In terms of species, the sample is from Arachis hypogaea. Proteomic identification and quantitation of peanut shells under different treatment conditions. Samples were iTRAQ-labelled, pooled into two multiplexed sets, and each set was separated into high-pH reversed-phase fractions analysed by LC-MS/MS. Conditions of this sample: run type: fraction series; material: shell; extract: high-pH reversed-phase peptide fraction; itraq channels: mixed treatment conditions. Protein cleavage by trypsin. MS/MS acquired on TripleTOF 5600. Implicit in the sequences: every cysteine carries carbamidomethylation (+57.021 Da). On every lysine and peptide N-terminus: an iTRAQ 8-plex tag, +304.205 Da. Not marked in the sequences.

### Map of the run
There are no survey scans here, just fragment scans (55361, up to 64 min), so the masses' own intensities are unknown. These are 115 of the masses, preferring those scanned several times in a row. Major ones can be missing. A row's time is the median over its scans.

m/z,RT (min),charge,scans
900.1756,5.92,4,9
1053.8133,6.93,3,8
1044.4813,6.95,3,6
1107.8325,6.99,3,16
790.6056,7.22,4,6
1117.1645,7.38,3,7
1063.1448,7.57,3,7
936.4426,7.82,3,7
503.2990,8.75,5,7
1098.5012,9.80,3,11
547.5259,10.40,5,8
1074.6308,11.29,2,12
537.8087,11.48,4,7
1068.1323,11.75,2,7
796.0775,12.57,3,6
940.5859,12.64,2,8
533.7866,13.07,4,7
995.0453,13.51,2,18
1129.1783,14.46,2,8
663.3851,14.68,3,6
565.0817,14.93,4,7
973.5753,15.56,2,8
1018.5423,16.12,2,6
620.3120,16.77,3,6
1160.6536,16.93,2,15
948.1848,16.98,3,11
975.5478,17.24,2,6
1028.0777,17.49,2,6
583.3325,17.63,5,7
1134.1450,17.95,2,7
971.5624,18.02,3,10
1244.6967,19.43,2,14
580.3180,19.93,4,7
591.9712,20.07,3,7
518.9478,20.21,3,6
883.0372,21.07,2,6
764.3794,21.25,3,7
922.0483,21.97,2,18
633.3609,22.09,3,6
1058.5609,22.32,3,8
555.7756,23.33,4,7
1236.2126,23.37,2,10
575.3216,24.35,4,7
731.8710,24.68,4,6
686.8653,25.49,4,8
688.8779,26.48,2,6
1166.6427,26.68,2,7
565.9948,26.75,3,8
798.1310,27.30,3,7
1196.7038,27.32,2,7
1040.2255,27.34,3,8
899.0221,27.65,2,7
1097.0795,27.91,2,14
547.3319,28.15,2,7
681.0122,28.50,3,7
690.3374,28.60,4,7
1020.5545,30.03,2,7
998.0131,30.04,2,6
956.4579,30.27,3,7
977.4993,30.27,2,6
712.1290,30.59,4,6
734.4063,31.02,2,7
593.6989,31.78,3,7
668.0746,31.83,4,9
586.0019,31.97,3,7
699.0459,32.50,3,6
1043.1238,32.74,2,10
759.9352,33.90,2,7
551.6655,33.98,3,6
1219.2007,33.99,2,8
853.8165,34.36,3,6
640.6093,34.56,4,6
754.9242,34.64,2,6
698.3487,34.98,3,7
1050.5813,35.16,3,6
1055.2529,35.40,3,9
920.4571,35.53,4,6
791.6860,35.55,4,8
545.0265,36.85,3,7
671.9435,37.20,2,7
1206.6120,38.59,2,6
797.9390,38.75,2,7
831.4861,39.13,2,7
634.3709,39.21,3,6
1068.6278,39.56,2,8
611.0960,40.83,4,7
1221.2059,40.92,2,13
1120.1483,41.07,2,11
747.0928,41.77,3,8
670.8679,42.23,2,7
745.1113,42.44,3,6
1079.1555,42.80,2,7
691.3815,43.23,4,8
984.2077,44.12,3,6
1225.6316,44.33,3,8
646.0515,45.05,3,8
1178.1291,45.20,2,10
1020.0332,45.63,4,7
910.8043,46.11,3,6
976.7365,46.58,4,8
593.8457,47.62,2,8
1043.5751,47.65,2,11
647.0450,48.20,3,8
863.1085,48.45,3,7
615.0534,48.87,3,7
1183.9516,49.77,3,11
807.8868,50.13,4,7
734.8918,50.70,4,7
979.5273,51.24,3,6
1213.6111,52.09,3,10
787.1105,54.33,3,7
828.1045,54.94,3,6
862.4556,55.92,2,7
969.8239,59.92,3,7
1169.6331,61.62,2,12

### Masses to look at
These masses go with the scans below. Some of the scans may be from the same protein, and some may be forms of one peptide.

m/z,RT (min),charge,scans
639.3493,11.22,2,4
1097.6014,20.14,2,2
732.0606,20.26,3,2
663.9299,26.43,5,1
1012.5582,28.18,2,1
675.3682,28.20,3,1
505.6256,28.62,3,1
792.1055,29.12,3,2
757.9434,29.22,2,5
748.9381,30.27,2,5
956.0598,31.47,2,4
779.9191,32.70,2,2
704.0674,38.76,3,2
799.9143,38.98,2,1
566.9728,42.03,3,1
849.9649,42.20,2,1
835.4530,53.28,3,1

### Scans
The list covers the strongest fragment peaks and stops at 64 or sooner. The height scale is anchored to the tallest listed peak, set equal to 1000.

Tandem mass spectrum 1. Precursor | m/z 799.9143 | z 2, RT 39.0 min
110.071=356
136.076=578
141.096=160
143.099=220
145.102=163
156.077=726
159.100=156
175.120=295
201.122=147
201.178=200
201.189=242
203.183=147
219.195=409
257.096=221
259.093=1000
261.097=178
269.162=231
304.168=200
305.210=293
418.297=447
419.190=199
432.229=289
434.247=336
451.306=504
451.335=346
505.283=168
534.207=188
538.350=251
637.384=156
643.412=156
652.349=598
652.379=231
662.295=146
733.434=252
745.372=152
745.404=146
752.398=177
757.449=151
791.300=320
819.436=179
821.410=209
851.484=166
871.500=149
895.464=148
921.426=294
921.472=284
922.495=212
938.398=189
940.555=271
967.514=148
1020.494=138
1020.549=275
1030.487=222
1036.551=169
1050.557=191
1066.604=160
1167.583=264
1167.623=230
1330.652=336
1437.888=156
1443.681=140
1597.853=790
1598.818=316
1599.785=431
What it could be:
1) EAFPGDVFYLH | very high
Source protein: ATP synthase subunit alpha (atp1, A0A8F2YUP9)
Fragment matches: 156.077: y1, 652.349: b3, 136.076: imm. Y, 110.071: imm. H, 434.247: b1, 1330.652: b9, 1598.818: precursor, 305.210: whole tag, 432.229: y3, 921.472: b6, 1020.549: b7, 1167.583: b8, 269.162: y2, 419.190: internal GDVF, 505.283: b2

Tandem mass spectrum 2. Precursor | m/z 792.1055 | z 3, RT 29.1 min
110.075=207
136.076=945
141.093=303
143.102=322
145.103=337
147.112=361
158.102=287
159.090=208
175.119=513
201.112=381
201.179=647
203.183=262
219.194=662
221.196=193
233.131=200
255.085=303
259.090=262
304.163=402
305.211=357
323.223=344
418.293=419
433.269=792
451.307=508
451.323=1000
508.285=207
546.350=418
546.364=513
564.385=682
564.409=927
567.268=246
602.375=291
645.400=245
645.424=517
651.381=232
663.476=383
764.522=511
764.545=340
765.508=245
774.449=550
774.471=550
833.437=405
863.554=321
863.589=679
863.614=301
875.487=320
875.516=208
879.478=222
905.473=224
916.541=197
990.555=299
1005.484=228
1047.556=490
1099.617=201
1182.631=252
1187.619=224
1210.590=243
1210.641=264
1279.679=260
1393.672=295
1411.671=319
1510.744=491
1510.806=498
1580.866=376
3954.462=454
What it could be:
1) QIVETN[+0.9840]GYSNVVTVLK selected as M+1 | low
2) QIVETN[+0.9840]GYSN[+0.9840]VVTVLK | very low
Source protein: Methyltransferase domain-containing protein (Ahy_B05g074628, A0A444YZD2)
Fragment matches (first sequence): 451.323: y1, 136.076: imm. Y, 564.409: y2, 433.269: b1, 863.589: y5, 774.471: b4, 645.424: b3, 764.522: y4, 1510.744: b11, 1047.556: b7, 546.350: b2, 663.476: y3, 305.211: whole tag, 990.555: b6, 1393.672: b10-H2O, 1210.641: b8, 1182.631: a8, 875.516: b5

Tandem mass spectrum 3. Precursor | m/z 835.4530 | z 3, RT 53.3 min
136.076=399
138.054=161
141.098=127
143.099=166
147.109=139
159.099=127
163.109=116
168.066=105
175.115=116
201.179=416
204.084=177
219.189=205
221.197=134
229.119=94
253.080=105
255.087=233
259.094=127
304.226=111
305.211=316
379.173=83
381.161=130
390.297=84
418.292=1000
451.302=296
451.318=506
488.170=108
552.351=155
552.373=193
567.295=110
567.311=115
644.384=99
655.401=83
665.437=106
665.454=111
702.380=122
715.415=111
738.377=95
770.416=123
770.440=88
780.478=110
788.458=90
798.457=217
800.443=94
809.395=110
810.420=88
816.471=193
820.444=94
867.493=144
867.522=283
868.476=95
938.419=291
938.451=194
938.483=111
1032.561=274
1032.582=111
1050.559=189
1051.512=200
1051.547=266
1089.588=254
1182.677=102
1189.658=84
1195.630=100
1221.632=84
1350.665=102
What it could be:
1) FDGNAELVAELVTAN[+0.9840]GFK | high
Source protein: Rhodanese domain-containing protein (Ahy_A06g027654, A0A445CPC8)
Fragment matches: 451.318: y1, 305.211: whole tag, 1051.547: b7, 938.451: b6, 567.311: b2, 809.395: b5, 1350.665: b10, 738.377: b4, 770.440: y4, 1221.632: b9, 655.401: y3

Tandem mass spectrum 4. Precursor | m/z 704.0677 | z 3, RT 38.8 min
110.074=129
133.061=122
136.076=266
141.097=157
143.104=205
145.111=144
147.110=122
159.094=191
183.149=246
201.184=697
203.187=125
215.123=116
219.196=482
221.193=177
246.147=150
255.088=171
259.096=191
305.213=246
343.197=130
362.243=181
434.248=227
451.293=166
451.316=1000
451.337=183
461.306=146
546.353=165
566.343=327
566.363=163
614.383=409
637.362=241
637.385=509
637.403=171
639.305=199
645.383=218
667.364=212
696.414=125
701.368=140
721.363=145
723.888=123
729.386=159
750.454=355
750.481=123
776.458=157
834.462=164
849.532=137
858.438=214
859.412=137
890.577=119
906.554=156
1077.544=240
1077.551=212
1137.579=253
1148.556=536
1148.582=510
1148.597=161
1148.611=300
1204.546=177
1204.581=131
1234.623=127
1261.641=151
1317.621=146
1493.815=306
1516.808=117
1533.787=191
What it could be:
1) EWTLEGGALVLADK | very high
Source protein: DNA replication licensing factor MCM2 (Ahy_A01g001093, A0A445EM19)
Fragment matches: 451.316: y1, 1148.582: b8, 637.385: y3, 750.454: y4, 566.343: y2, 305.213: whole tag, 434.248: b1, 1077.551: b7, 159.094: imm. W, 834.462: b4, 849.532: y5

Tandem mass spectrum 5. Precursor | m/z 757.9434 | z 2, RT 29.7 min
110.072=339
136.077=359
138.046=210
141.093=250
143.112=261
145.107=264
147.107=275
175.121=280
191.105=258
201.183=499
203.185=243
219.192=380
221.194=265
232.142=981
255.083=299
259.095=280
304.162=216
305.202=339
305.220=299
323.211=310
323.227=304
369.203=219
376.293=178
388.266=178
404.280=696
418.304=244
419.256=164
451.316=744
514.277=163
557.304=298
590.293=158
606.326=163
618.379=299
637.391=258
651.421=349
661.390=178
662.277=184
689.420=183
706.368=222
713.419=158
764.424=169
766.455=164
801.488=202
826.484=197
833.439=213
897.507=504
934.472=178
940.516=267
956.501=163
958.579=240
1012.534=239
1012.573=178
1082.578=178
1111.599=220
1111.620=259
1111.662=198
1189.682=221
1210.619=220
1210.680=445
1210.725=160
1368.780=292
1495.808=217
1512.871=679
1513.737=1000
What it could be:
1) VVDALGVPIDGR | very high
Source protein: ATP synthase subunit alpha (atp1, A0A8F2YUP9)
Fragment matches: 232.142: y2, 404.280: b1, 897.507: y9, 618.379: b3, 557.304: y5, 175.121: y1, 1111.620: y11, 958.579: b7, 1012.534: y10, 826.484: y8, 689.420: b4, 376.293: a1

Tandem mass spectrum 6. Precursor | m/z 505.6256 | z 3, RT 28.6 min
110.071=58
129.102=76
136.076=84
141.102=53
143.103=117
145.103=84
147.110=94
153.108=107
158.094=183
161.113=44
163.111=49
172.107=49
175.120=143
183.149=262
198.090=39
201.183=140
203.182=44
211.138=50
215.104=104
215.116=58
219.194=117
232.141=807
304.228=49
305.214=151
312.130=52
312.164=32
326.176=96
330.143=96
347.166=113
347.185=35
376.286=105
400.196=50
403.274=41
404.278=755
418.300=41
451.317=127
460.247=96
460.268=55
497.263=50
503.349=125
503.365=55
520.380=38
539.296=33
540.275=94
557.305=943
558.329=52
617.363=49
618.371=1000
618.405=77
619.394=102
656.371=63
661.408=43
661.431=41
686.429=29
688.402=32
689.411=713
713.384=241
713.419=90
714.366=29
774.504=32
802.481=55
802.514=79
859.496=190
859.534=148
The same neutral mass as scan 5, in a different charge state. The peaks in common include scan 5's b1, b3, b4, y1, y2 and y5.
What it could be:
1) VVDALGVPIDGR | very high
Source protein: ATP synthase subunit alpha (atp1, A0A8F2YUP9)
Fragment matches: 618.371: b3, 557.305: y5, 232.141: y2, 404.278: b1, 689.411: b4, 713.384: y7, 158.094: y1-NH3, 305.214: whole tag, 859.534: b6, 175.120: y1, 503.349: b2, 347.166: y3, 376.286: a1, 215.104: internal VD, 460.247: y4, 330.143: y3-NH3, 540.275: y5-NH3, 656.371: y6, 215.116: y2-NH3, 539.296: y5-H2O

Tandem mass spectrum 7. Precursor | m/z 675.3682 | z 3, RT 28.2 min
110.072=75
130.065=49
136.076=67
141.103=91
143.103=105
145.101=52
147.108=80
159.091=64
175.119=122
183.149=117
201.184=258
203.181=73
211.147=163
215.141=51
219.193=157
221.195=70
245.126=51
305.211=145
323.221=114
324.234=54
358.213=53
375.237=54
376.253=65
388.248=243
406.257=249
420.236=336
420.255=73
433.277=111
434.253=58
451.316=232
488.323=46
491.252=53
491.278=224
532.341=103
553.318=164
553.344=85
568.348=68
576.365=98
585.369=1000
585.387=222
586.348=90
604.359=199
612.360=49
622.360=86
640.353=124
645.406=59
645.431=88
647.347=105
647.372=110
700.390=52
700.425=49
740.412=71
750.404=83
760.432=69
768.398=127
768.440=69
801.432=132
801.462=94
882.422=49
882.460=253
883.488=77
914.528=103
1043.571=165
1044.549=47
What it could be:
1) TFSQNVELTDPIISR | very high
Source protein: DNA replication licensing factor MCM2 (Ahy_A01g001093, A0A445EM19)
Fragment matches: 585.369: y5, 882.460: b5, 406.257: b1, 1043.571: y9, 553.318: b2, 305.211: whole tag, 801.432: y7, 640.353: b3, 175.119: y1, 914.528: y8, 622.360: b3-H2O, 750.404: b4-H2O, 568.348: y5-NH3, 375.237: y3, 358.213: y3-NH3, 700.390: y6, 245.126: y2-NH3, 612.360: a3, 488.323: y4

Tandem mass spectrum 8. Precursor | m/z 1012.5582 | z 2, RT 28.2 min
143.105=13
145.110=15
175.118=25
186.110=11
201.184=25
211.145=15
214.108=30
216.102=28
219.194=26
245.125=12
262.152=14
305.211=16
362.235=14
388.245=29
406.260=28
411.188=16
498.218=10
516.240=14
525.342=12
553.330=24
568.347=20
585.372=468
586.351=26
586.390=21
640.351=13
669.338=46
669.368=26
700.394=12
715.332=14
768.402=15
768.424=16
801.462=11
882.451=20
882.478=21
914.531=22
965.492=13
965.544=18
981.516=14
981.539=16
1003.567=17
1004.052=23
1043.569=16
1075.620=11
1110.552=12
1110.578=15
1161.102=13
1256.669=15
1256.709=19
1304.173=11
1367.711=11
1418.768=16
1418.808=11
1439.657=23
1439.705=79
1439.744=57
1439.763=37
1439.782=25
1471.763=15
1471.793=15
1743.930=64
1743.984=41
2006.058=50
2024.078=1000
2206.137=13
Same neutral mass as scan 7, in a different charge state and at about the same time. Shared peaks include scan 7's b2, b3, b5, y1, y5, y6, y8 and y9.
What it could be:
1) TFSQNVELTDPIISR | very high
Source protein: DNA replication licensing factor MCM2 (Ahy_A01g001093, A0A445EM19)
Fragment matches: 585.372: y5, 1439.744: b10, 406.260: b1, 175.118: y1, 553.330: b2, 1004.052: precursor-NH3++, 914.531: y8, 882.451: b5, 568.347: y5-NH3, 1003.567: precursor-H2O++, 768.424: b4, 1043.569: y9, 305.211: whole tag, 981.539: b6, 1471.763: y13, 1256.669: y11, 1110.578: b7, 262.152: y2, 640.351: b3, 525.342: a2, 700.394: y6, 245.125: y2-NH3, 801.462: y7, 1367.711: y12-NH3

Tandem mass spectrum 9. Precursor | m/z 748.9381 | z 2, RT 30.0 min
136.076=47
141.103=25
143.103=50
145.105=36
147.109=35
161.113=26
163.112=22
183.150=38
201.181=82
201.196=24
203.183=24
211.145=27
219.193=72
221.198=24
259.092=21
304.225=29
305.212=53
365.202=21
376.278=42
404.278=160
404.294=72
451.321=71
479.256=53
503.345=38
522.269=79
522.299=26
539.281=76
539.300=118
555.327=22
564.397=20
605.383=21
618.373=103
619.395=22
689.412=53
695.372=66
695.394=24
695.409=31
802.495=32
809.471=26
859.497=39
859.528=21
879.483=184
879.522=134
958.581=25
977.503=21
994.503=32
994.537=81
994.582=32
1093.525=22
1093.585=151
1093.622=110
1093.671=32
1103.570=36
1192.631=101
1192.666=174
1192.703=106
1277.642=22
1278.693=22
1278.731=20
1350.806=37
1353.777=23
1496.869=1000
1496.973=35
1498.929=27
Against scan 6, this peptide measures about 17.99 Da lighter. The peaks in common include scan 6's b1, b2, b3, b4 and b6. Moved by the same mass: that scan's y5 to 539.300, y7 to 695.394.
What it could be:
1) VVDALGVPID[-18.0106]GR | moderate
Source protein: ATP synthase subunit alpha (atp1, A0A8F2YUP9), if the peptide is right
Fragment matches: 1496.869: precursor, 404.278: b1, 1093.585: y11, 879.522: y9, 539.300: y5, 618.373: b3, 994.537: y10, 522.269: y5-NH3, 305.212: whole tag, 689.412: b4, 503.345: b2, 802.495: b5, 958.581: b7, 695.394: y7, 859.528: b6, 977.503: y10-NH3

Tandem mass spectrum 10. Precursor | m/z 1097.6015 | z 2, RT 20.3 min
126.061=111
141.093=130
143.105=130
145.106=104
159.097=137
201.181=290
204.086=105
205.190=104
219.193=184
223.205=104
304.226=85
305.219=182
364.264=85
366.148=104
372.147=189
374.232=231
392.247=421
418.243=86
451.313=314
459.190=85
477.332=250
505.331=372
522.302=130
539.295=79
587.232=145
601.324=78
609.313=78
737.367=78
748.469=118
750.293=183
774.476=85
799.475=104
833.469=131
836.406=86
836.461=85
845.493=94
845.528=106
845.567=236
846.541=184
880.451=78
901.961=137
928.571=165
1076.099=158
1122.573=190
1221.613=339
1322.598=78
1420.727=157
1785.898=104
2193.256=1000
What it could be:
1) SLPATAQVASQQGEYLAR | high
Source protein: NADH:ubiquinone reductase (non-electrogenic) (Ahy_A08g039735, A0A445BX45)
Fragment matches: 392.247: b1, 505.331: b2, 1221.613: y11, 477.332: a2, 1122.573: y10, 1420.727: y13, 901.961: y17++, 522.302: y4, 1785.898: y17-NH3, 845.493: b6, 774.476: b5

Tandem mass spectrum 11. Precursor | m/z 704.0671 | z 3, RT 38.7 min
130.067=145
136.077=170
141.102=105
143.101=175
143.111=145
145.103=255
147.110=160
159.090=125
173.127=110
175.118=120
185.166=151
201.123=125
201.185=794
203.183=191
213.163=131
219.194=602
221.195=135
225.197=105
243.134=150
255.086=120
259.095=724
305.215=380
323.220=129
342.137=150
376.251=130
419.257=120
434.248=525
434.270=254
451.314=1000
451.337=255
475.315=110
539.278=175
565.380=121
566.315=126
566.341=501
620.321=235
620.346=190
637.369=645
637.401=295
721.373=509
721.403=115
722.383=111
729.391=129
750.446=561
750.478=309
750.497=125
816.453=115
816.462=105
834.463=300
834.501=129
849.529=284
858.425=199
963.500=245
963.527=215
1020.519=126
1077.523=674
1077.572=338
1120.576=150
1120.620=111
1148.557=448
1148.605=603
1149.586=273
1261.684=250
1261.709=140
Same precursor as scan 4 and at about the same time. Shared peaks include scan 4's b1, b4, b7, b8, y1, y2 and y5.
What it could be:
1) EWTLEGGALVLADK | very high
Source protein: DNA replication licensing factor MCM2 (Ahy_A01g001093, A0A445EM19)
Fragment matches: 451.314: y1, 637.369: y3, 1148.605: b8, 434.248: b1, 721.373: b3, 566.341: y2, 1077.572: b7, 750.478: y4, 834.463: b4, 849.529: y5, 1261.684: b9, 963.500: b5, 620.346: b2, 1020.519: b6, 159.090: imm. W, 816.453: b4-H2O, 722.383: b3 isotope

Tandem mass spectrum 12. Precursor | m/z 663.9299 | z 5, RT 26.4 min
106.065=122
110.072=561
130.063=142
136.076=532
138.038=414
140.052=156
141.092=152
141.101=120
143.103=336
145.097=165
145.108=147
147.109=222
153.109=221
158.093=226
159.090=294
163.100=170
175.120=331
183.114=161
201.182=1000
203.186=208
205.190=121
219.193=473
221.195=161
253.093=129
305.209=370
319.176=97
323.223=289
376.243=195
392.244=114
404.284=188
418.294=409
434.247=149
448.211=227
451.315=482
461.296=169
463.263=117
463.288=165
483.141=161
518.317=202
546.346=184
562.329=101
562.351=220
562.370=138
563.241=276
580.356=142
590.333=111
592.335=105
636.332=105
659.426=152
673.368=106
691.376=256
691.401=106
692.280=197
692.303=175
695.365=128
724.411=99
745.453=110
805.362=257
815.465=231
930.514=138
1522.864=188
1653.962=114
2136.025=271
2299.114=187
What it could be:
1) SAVPLVRPHNFMHDDDYLVLEDESGR | high
Source protein: DNA polymerase delta small subunit (Ahy_B06g080146, A0A444YH49)
Fragment matches: 110.072: imm. H, 136.076: imm. Y, 305.209: whole tag, 175.120: y1, 563.241: y5, 2136.025: b16, 805.362: y7, 448.211: y4, 158.093: y1-NH3, 562.351: b3, 692.280: y6, 1522.864: b11, 2299.114: b17, 463.288: b2, 392.244: b1, 319.176: y3

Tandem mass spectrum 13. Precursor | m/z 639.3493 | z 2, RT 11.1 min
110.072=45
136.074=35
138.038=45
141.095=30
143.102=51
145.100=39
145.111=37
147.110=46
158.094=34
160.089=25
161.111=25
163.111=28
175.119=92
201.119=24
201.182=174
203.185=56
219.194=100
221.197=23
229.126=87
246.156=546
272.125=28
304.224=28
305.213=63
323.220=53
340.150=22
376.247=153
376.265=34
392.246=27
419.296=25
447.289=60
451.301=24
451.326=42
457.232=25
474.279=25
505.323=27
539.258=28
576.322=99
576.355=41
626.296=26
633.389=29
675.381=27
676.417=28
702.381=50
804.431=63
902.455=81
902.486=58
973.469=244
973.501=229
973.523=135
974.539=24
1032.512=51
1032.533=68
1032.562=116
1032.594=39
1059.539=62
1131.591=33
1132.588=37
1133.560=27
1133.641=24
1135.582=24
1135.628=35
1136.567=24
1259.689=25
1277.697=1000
What it could be:
1) AAEVELDAR | very high
Source protein: DNA replication licensing factor MCM2 (Ahy_A01g001093, A0A445EM19)
Fragment matches: 1277.697: precursor, 246.156: y2, 376.247: b1, 1032.562: b7, 576.322: b3, 175.119: y1, 229.126: y2-NH3, 902.455: y8, 305.213: whole tag, 804.431: b5, 447.289: b2, 702.381: y6, 158.094: y1-NH3, 457.232: y4-NH3, 419.296: a2

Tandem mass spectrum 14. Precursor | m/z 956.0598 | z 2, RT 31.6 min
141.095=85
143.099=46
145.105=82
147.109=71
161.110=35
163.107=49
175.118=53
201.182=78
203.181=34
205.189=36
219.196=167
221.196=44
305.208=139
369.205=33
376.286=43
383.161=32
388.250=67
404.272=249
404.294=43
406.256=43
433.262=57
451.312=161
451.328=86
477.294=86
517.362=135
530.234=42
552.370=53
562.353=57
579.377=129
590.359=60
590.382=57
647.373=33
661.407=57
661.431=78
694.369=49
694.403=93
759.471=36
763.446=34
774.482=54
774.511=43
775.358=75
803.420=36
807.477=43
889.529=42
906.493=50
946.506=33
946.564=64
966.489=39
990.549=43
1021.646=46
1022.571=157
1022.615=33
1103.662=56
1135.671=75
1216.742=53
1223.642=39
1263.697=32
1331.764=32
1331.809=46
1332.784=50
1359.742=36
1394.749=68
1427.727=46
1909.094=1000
What it could be:
1) TAIAIDTILN[+0.9840]QK selected as M+1 | high
Source protein: ATP synthase subunit alpha (atp1, A0A8F2YUP9)
Fragment matches: 451.312: y1, 579.377: y2, 694.403: y3, 477.294: b2, 946.564: precursor-H2O++, 590.382: b3, 661.407: b4, 562.353: y2-NH3, 1103.662: b8, 1216.742: b9, 807.477: y4, 774.511: b5, 406.256: b1, 889.529: b6, 1331.764: b10

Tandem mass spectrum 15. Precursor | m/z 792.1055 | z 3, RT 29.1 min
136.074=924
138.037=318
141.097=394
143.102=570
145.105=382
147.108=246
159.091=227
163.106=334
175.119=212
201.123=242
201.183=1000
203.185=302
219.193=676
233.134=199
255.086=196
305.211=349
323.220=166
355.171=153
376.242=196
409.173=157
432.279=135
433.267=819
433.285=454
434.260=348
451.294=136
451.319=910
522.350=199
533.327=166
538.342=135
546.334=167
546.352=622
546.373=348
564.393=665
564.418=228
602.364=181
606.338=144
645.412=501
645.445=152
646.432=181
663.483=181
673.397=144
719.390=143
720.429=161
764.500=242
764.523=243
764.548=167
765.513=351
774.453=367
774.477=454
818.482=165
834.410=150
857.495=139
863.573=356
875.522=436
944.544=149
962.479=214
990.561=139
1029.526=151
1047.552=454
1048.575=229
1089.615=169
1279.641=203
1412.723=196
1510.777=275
What it could be:
1) QIVETN[+0.9840]GYSNVVTVLK selected as M+1 | low
2) QIVETN[+0.9840]GYSN[+0.9840]VVTVLK | very low
Source protein: Methyltransferase domain-containing protein (Ahy_B05g074628, A0A444YZD2)
Fragment matches (first sequence): 136.074: imm. Y, 451.319: y1, 433.267: b1, 564.393: y2, 546.352: b2, 645.412: b3, 1047.552: b7, 774.477: b4, 875.522: b5, 863.573: y5, 305.211: whole tag, 1510.777: b11, 764.523: y4, 1279.641: b9-H2O, 663.483: y3, 646.432: y3-NH3, 857.495: b5-H2O

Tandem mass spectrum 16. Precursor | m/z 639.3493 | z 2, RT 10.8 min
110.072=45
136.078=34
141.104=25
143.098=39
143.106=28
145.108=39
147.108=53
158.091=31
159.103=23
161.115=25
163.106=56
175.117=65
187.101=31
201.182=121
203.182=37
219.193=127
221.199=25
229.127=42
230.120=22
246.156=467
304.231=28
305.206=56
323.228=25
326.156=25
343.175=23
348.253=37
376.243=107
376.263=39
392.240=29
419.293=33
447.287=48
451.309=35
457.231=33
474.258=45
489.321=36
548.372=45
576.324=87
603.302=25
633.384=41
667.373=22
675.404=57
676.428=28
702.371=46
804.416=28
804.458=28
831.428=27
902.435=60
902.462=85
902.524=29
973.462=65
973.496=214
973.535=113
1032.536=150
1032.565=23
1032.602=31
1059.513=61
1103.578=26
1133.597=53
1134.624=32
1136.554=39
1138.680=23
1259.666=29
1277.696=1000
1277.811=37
The same precursor as scan 13 and at about the same time. Shared peaks include that scan's b1, b2, b3, b7, y1, y2, y6 and y8.
What it could be:
1) AAEVELDAR | very high
Source protein: DNA replication licensing factor MCM2 (Ahy_A01g001093, A0A445EM19)
Fragment matches: 1277.696: precursor, 246.156: y2, 376.243: b1, 576.324: b3, 902.462: y8, 175.117: y1, 675.404: b4, 447.287: b2, 702.371: y6, 474.258: y4, 229.127: y2-NH3, 348.253: a1, 419.293: a2, 457.231: y4-NH3, 158.091: y1-NH3, 831.428: y7, 1103.578: b8, 603.302: y5, 343.175: y3-H2O, 1032.565: b7

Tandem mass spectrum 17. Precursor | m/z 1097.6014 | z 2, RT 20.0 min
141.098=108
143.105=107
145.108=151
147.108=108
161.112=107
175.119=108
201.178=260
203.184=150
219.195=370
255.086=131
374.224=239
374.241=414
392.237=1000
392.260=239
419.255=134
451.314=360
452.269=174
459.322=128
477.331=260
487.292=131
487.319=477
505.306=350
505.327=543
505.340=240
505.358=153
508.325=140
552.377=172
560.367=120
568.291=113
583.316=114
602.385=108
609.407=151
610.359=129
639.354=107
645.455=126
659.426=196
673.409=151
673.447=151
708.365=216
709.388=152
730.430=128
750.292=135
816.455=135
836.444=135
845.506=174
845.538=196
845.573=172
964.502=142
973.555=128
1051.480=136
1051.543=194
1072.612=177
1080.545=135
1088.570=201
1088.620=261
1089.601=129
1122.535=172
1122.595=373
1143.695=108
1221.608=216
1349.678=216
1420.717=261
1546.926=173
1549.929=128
Same precursor as scan 10 and at about the same time. Shared peaks include that scan's b1, b2, b6, y11 and y13.
What it could be:
1) SLPATAQVASQQGEYLAR | very high
Source protein: NADH:ubiquinone reductase (non-electrogenic) (Ahy_A08g039735, A0A445BX45)
Fragment matches: 392.237: b1, 505.327: b2, 487.319: b2-H2O, 1420.717: y13, 477.331: a2, 708.365: y6, 1221.608: y11, 1349.678: y12, 1088.570: precursor-H2O++, 1072.612: b8, 845.506: b6, 1122.535: y10, 673.409: b4, 964.502: y8, 973.555: b7, 175.119: y1, 602.385: b3

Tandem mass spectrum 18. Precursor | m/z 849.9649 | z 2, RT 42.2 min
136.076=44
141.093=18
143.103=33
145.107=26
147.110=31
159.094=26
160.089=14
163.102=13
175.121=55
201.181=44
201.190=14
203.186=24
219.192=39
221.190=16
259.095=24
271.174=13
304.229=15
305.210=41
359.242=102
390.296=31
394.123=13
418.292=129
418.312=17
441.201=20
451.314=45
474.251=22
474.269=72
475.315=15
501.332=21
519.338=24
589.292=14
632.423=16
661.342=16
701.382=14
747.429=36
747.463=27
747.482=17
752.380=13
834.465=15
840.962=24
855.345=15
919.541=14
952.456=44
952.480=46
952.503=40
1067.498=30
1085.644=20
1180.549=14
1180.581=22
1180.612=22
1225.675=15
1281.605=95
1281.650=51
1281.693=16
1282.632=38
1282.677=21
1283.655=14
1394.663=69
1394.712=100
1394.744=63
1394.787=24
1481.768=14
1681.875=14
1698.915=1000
What it could be:
1) LTLDSLYDDALR | very high
Source protein: ENTH domain-containing protein (Ahy_A01g001253, A0A445EMI0)
Fragment matches: 418.292: b1, 359.242: y3, 474.269: y4, 175.121: y1, 1281.650: y11, 952.480: y8, 136.076: imm. Y, 390.296: a1, 1067.498: y9, 747.463: b4, 519.338: b2, 840.962: precursor-H2O++, 1180.581: y10, 501.332: b2-H2O, 632.423: b3, 1225.675: b8, 589.292: y5, 271.174: y2-NH3

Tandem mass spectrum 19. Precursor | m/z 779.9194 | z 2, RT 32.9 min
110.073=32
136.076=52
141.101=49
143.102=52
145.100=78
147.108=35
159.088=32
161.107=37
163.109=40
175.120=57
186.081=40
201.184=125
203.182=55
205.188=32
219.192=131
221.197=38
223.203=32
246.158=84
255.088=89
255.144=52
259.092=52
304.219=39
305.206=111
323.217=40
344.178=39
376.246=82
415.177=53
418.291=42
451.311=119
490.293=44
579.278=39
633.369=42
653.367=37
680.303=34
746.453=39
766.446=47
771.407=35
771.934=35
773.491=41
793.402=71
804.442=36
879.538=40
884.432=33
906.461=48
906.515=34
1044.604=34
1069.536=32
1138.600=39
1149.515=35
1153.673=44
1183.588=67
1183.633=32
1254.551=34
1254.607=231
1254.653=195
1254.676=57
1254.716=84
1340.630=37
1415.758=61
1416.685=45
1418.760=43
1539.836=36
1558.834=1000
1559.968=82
What it could be:
1) ANYLLTFCPR | very high
Source protein: Thaumatin-like protein (Ahy_B03g062392, A0A444ZTZ9)
Fragment matches: 1558.834: precursor, 376.246: b1, 793.402: y6, 1183.588: y9, 175.120: y1, 415.177: y3-NH3, 255.144: y2-NH3, 136.076: imm. Y, 766.446: b4, 490.293: b2, 879.538: b5, 579.278: y4, 653.367: b3, 771.407: precursor-NH3++, 1069.536: y8

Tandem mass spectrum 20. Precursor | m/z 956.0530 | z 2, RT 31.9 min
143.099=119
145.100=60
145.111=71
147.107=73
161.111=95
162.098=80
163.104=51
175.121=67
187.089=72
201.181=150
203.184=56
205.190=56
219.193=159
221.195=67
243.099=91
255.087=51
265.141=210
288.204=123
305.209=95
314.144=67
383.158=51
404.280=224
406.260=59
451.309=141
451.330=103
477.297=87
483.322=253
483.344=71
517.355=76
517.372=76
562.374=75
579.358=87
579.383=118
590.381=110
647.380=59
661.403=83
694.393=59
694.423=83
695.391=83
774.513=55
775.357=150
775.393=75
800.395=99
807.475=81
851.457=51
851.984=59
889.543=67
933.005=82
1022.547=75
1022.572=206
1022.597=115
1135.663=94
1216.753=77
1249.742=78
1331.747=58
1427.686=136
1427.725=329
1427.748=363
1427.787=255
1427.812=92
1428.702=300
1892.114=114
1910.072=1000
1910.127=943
What it could be:
1) TAIAIDTILN[+0.9840]QK selected as M+1 | very low
2) TAIAIDTILNQ[+0.9840]K selected as M+1 | very low
Source protein: ATP synthase subunit alpha (atp1, A0A8F2YUP9), if the peptide is right
Fragment matches (first sequence): 579.383: y2, 590.381: b3, 477.297: b2, 695.391: y3 isotope, 807.475: y4, 1249.742: y8, 1216.753: b9, 889.543: b6, 694.393: y3, 406.260: b1, 1331.747: b10, 774.513: b5

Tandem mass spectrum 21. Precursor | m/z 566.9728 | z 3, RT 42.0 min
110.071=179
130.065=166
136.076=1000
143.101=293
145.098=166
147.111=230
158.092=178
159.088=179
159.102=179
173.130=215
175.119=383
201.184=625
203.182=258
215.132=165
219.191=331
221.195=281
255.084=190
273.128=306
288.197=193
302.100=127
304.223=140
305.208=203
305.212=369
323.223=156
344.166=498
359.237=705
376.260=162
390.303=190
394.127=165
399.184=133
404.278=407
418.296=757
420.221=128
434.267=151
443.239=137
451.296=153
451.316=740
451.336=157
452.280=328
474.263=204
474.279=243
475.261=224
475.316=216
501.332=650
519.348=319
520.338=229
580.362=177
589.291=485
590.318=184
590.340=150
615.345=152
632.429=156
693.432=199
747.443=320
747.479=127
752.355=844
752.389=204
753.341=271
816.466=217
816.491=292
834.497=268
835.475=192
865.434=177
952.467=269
Same neutral mass as scan 18, in a different charge state and at about the same time. The peaks in common include scan 18's b1, b2, b3, y1, y3, y4, y5 and y8.
What it could be:
1) LTLDSLYDDALR | very high
Source protein: ENTH domain-containing protein (Ahy_A01g001253, A0A445EMI0)
Fragment matches: 136.076: imm. Y, 752.355: y6, 418.296: b1, 359.237: y3, 501.332: b2-H2O, 589.291: y5, 175.119: y1, 305.212: whole tag, 747.443: b4, 519.348: b2, 952.467: y8, 834.497: b5, 816.466: b5-H2O, 474.263: y4, 390.303: a1, 158.092: y1-NH3, 865.434: y7, 632.429: b3

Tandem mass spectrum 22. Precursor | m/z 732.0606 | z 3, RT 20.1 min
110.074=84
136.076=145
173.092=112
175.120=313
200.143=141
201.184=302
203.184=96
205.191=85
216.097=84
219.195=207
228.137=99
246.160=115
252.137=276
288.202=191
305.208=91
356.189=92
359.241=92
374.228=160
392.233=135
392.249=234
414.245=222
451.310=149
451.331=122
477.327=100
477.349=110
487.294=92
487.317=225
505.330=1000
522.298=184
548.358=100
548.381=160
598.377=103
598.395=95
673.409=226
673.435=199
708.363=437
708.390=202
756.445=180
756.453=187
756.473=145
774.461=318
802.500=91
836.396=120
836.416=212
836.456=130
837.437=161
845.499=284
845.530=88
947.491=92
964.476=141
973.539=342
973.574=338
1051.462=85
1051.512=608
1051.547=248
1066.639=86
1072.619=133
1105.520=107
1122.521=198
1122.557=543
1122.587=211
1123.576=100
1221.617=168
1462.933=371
Same neutral mass as scan 17, in a different charge state and at about the same time. Shared peaks include that scan's b4, b6, b7, b8, y1, y6, y10 and y11.
What it could be:
1) SLPATAQVASQQGEYLAR | very high
Source protein: NADH:ubiquinone reductase (non-electrogenic) (Ahy_A08g039735, A0A445BX45)
Fragment matches: 505.330: b2, 1051.512: y9, 1122.557: y10, 708.363: y6, 973.574: b7, 774.461: b5, 175.120: y1, 845.499: b6, 392.249: b1, 673.409: b4, 487.317: b2-H2O, 836.416: y7, 756.453: b5-H2O, 522.298: y4, 1221.617: y11, 136.076: imm. Y, 964.476: y8, 1072.619: b8, 246.160: y2, 173.092: internal AT, 1105.520: y10-NH3, 477.327: a2, 359.241: y3, 216.097: internal SQ

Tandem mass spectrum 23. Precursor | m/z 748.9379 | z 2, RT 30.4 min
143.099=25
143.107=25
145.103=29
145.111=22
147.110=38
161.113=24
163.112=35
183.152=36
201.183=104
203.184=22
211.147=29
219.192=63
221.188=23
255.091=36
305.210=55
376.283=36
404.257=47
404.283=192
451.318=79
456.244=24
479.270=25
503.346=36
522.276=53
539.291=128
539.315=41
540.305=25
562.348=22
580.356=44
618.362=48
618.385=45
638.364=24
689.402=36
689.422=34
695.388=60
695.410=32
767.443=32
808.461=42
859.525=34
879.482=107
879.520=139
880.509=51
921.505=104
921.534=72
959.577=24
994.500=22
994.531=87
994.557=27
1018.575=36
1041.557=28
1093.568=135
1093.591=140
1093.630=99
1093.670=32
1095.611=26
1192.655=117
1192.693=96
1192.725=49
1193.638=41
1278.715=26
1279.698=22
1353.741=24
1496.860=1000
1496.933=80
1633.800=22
Against scan 6, this peptide measures about 17.99 Da lighter. Recurring here: that scan's b1, b2, b3, b4 and b6. Moved by the same mass: scan 6's y6 to 638.364, y7 to 695.388.
What it could be:
1) VVDALGVPID[-18.0106]GR | moderate
Source protein: ATP synthase subunit alpha (atp1, A0A8F2YUP9), if the peptide is right
Fragment matches: 404.283: b1, 1093.591: y11, 879.520: y9, 539.291: y5, 994.531: y10, 695.388: y7, 522.276: y5-NH3, 618.385: b3, 808.461: y8, 376.283: a1, 503.346: b2, 859.525: b6, 689.422: b4, 638.364: y6

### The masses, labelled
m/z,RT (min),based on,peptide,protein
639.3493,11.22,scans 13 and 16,AAEVELDAR,DNA replication licensing factor MCM2 (A0A445EM19)
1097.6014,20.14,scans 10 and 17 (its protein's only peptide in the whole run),SLPATAQVASQQGEYLAR,NADH:ubiquinone reductase (non-electrogenic) (A0A445BX45) (rests on one peptide)
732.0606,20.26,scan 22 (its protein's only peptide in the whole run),SLPATAQVASQQGEYLAR,NADH:ubiquinone reductase (non-electrogenic) (A0A445BX45) (rests on one peptide)
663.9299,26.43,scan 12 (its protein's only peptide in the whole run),SAVPLVRPHNFMHDDDYLVLEDESGR,DNA polymerase delta small subunit (A0A444YH49) (rests on one peptide)
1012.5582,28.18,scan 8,TFSQNVELTDPIISR,DNA replication licensing factor MCM2 (A0A445EM19)
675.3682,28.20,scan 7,TFSQNVELTDPIISR,DNA replication licensing factor MCM2 (A0A445EM19)
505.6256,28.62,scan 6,VVDALGVPIDGR,atp1
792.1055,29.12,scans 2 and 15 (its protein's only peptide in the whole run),QIVETN[+0.9840]GYSNVVTVLK selected as M+1 (uncertain),Methyltransferase domain-containing protein (A0A444YZD2) (rests on one peptide)
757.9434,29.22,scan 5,VVDALGVPIDGR,atp1
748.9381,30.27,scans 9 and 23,VVDALGVPID[-18.0106]GR (uncertain),"atp1, if the peptide is right"
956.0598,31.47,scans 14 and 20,TAIAIDTILN[+0.9840]QK selected as M+1,atp1
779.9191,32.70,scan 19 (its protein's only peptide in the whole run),ANYLLTFCPR,Thaumatin-like protein (A0A444ZTZ9) (rests on one peptide)
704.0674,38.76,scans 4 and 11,EWTLEGGALVLADK,DNA replication licensing factor MCM2 (A0A445EM19)
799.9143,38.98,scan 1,EAFPGDVFYLH,atp1
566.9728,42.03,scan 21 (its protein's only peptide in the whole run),LTLDSLYDDALR,ENTH domain-containing protein (A0A445EMI0) (rests on one peptide)
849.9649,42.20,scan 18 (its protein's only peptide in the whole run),LTLDSLYDDALR,ENTH domain-containing protein (A0A445EMI0) (rests on one peptide)
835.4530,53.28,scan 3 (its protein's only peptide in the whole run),FDGNAELVAELVTAN[+0.9840]GFK,Rhodanese domain-containing protein (A0A445CPC8) (rests on one peptide)

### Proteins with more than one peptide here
- Scans 1, 5, 6 and 14: 3 peptides of ATP synthase subunit alpha (atp1, A0A8F2YUP9). These scans cover residues 109-120, 178-189 and 295-305 of its 507 residues. Scans 9, 20 and 23 may belong here too.
- Scans 4, 7, 8, 11, 13 and 16: 3 peptides of DNA replication licensing factor MCM2 (Ahy_A01g001093, A0A445EM19). These scans cover residues 106-114, 595-608 and 669-683 of its 936 residues.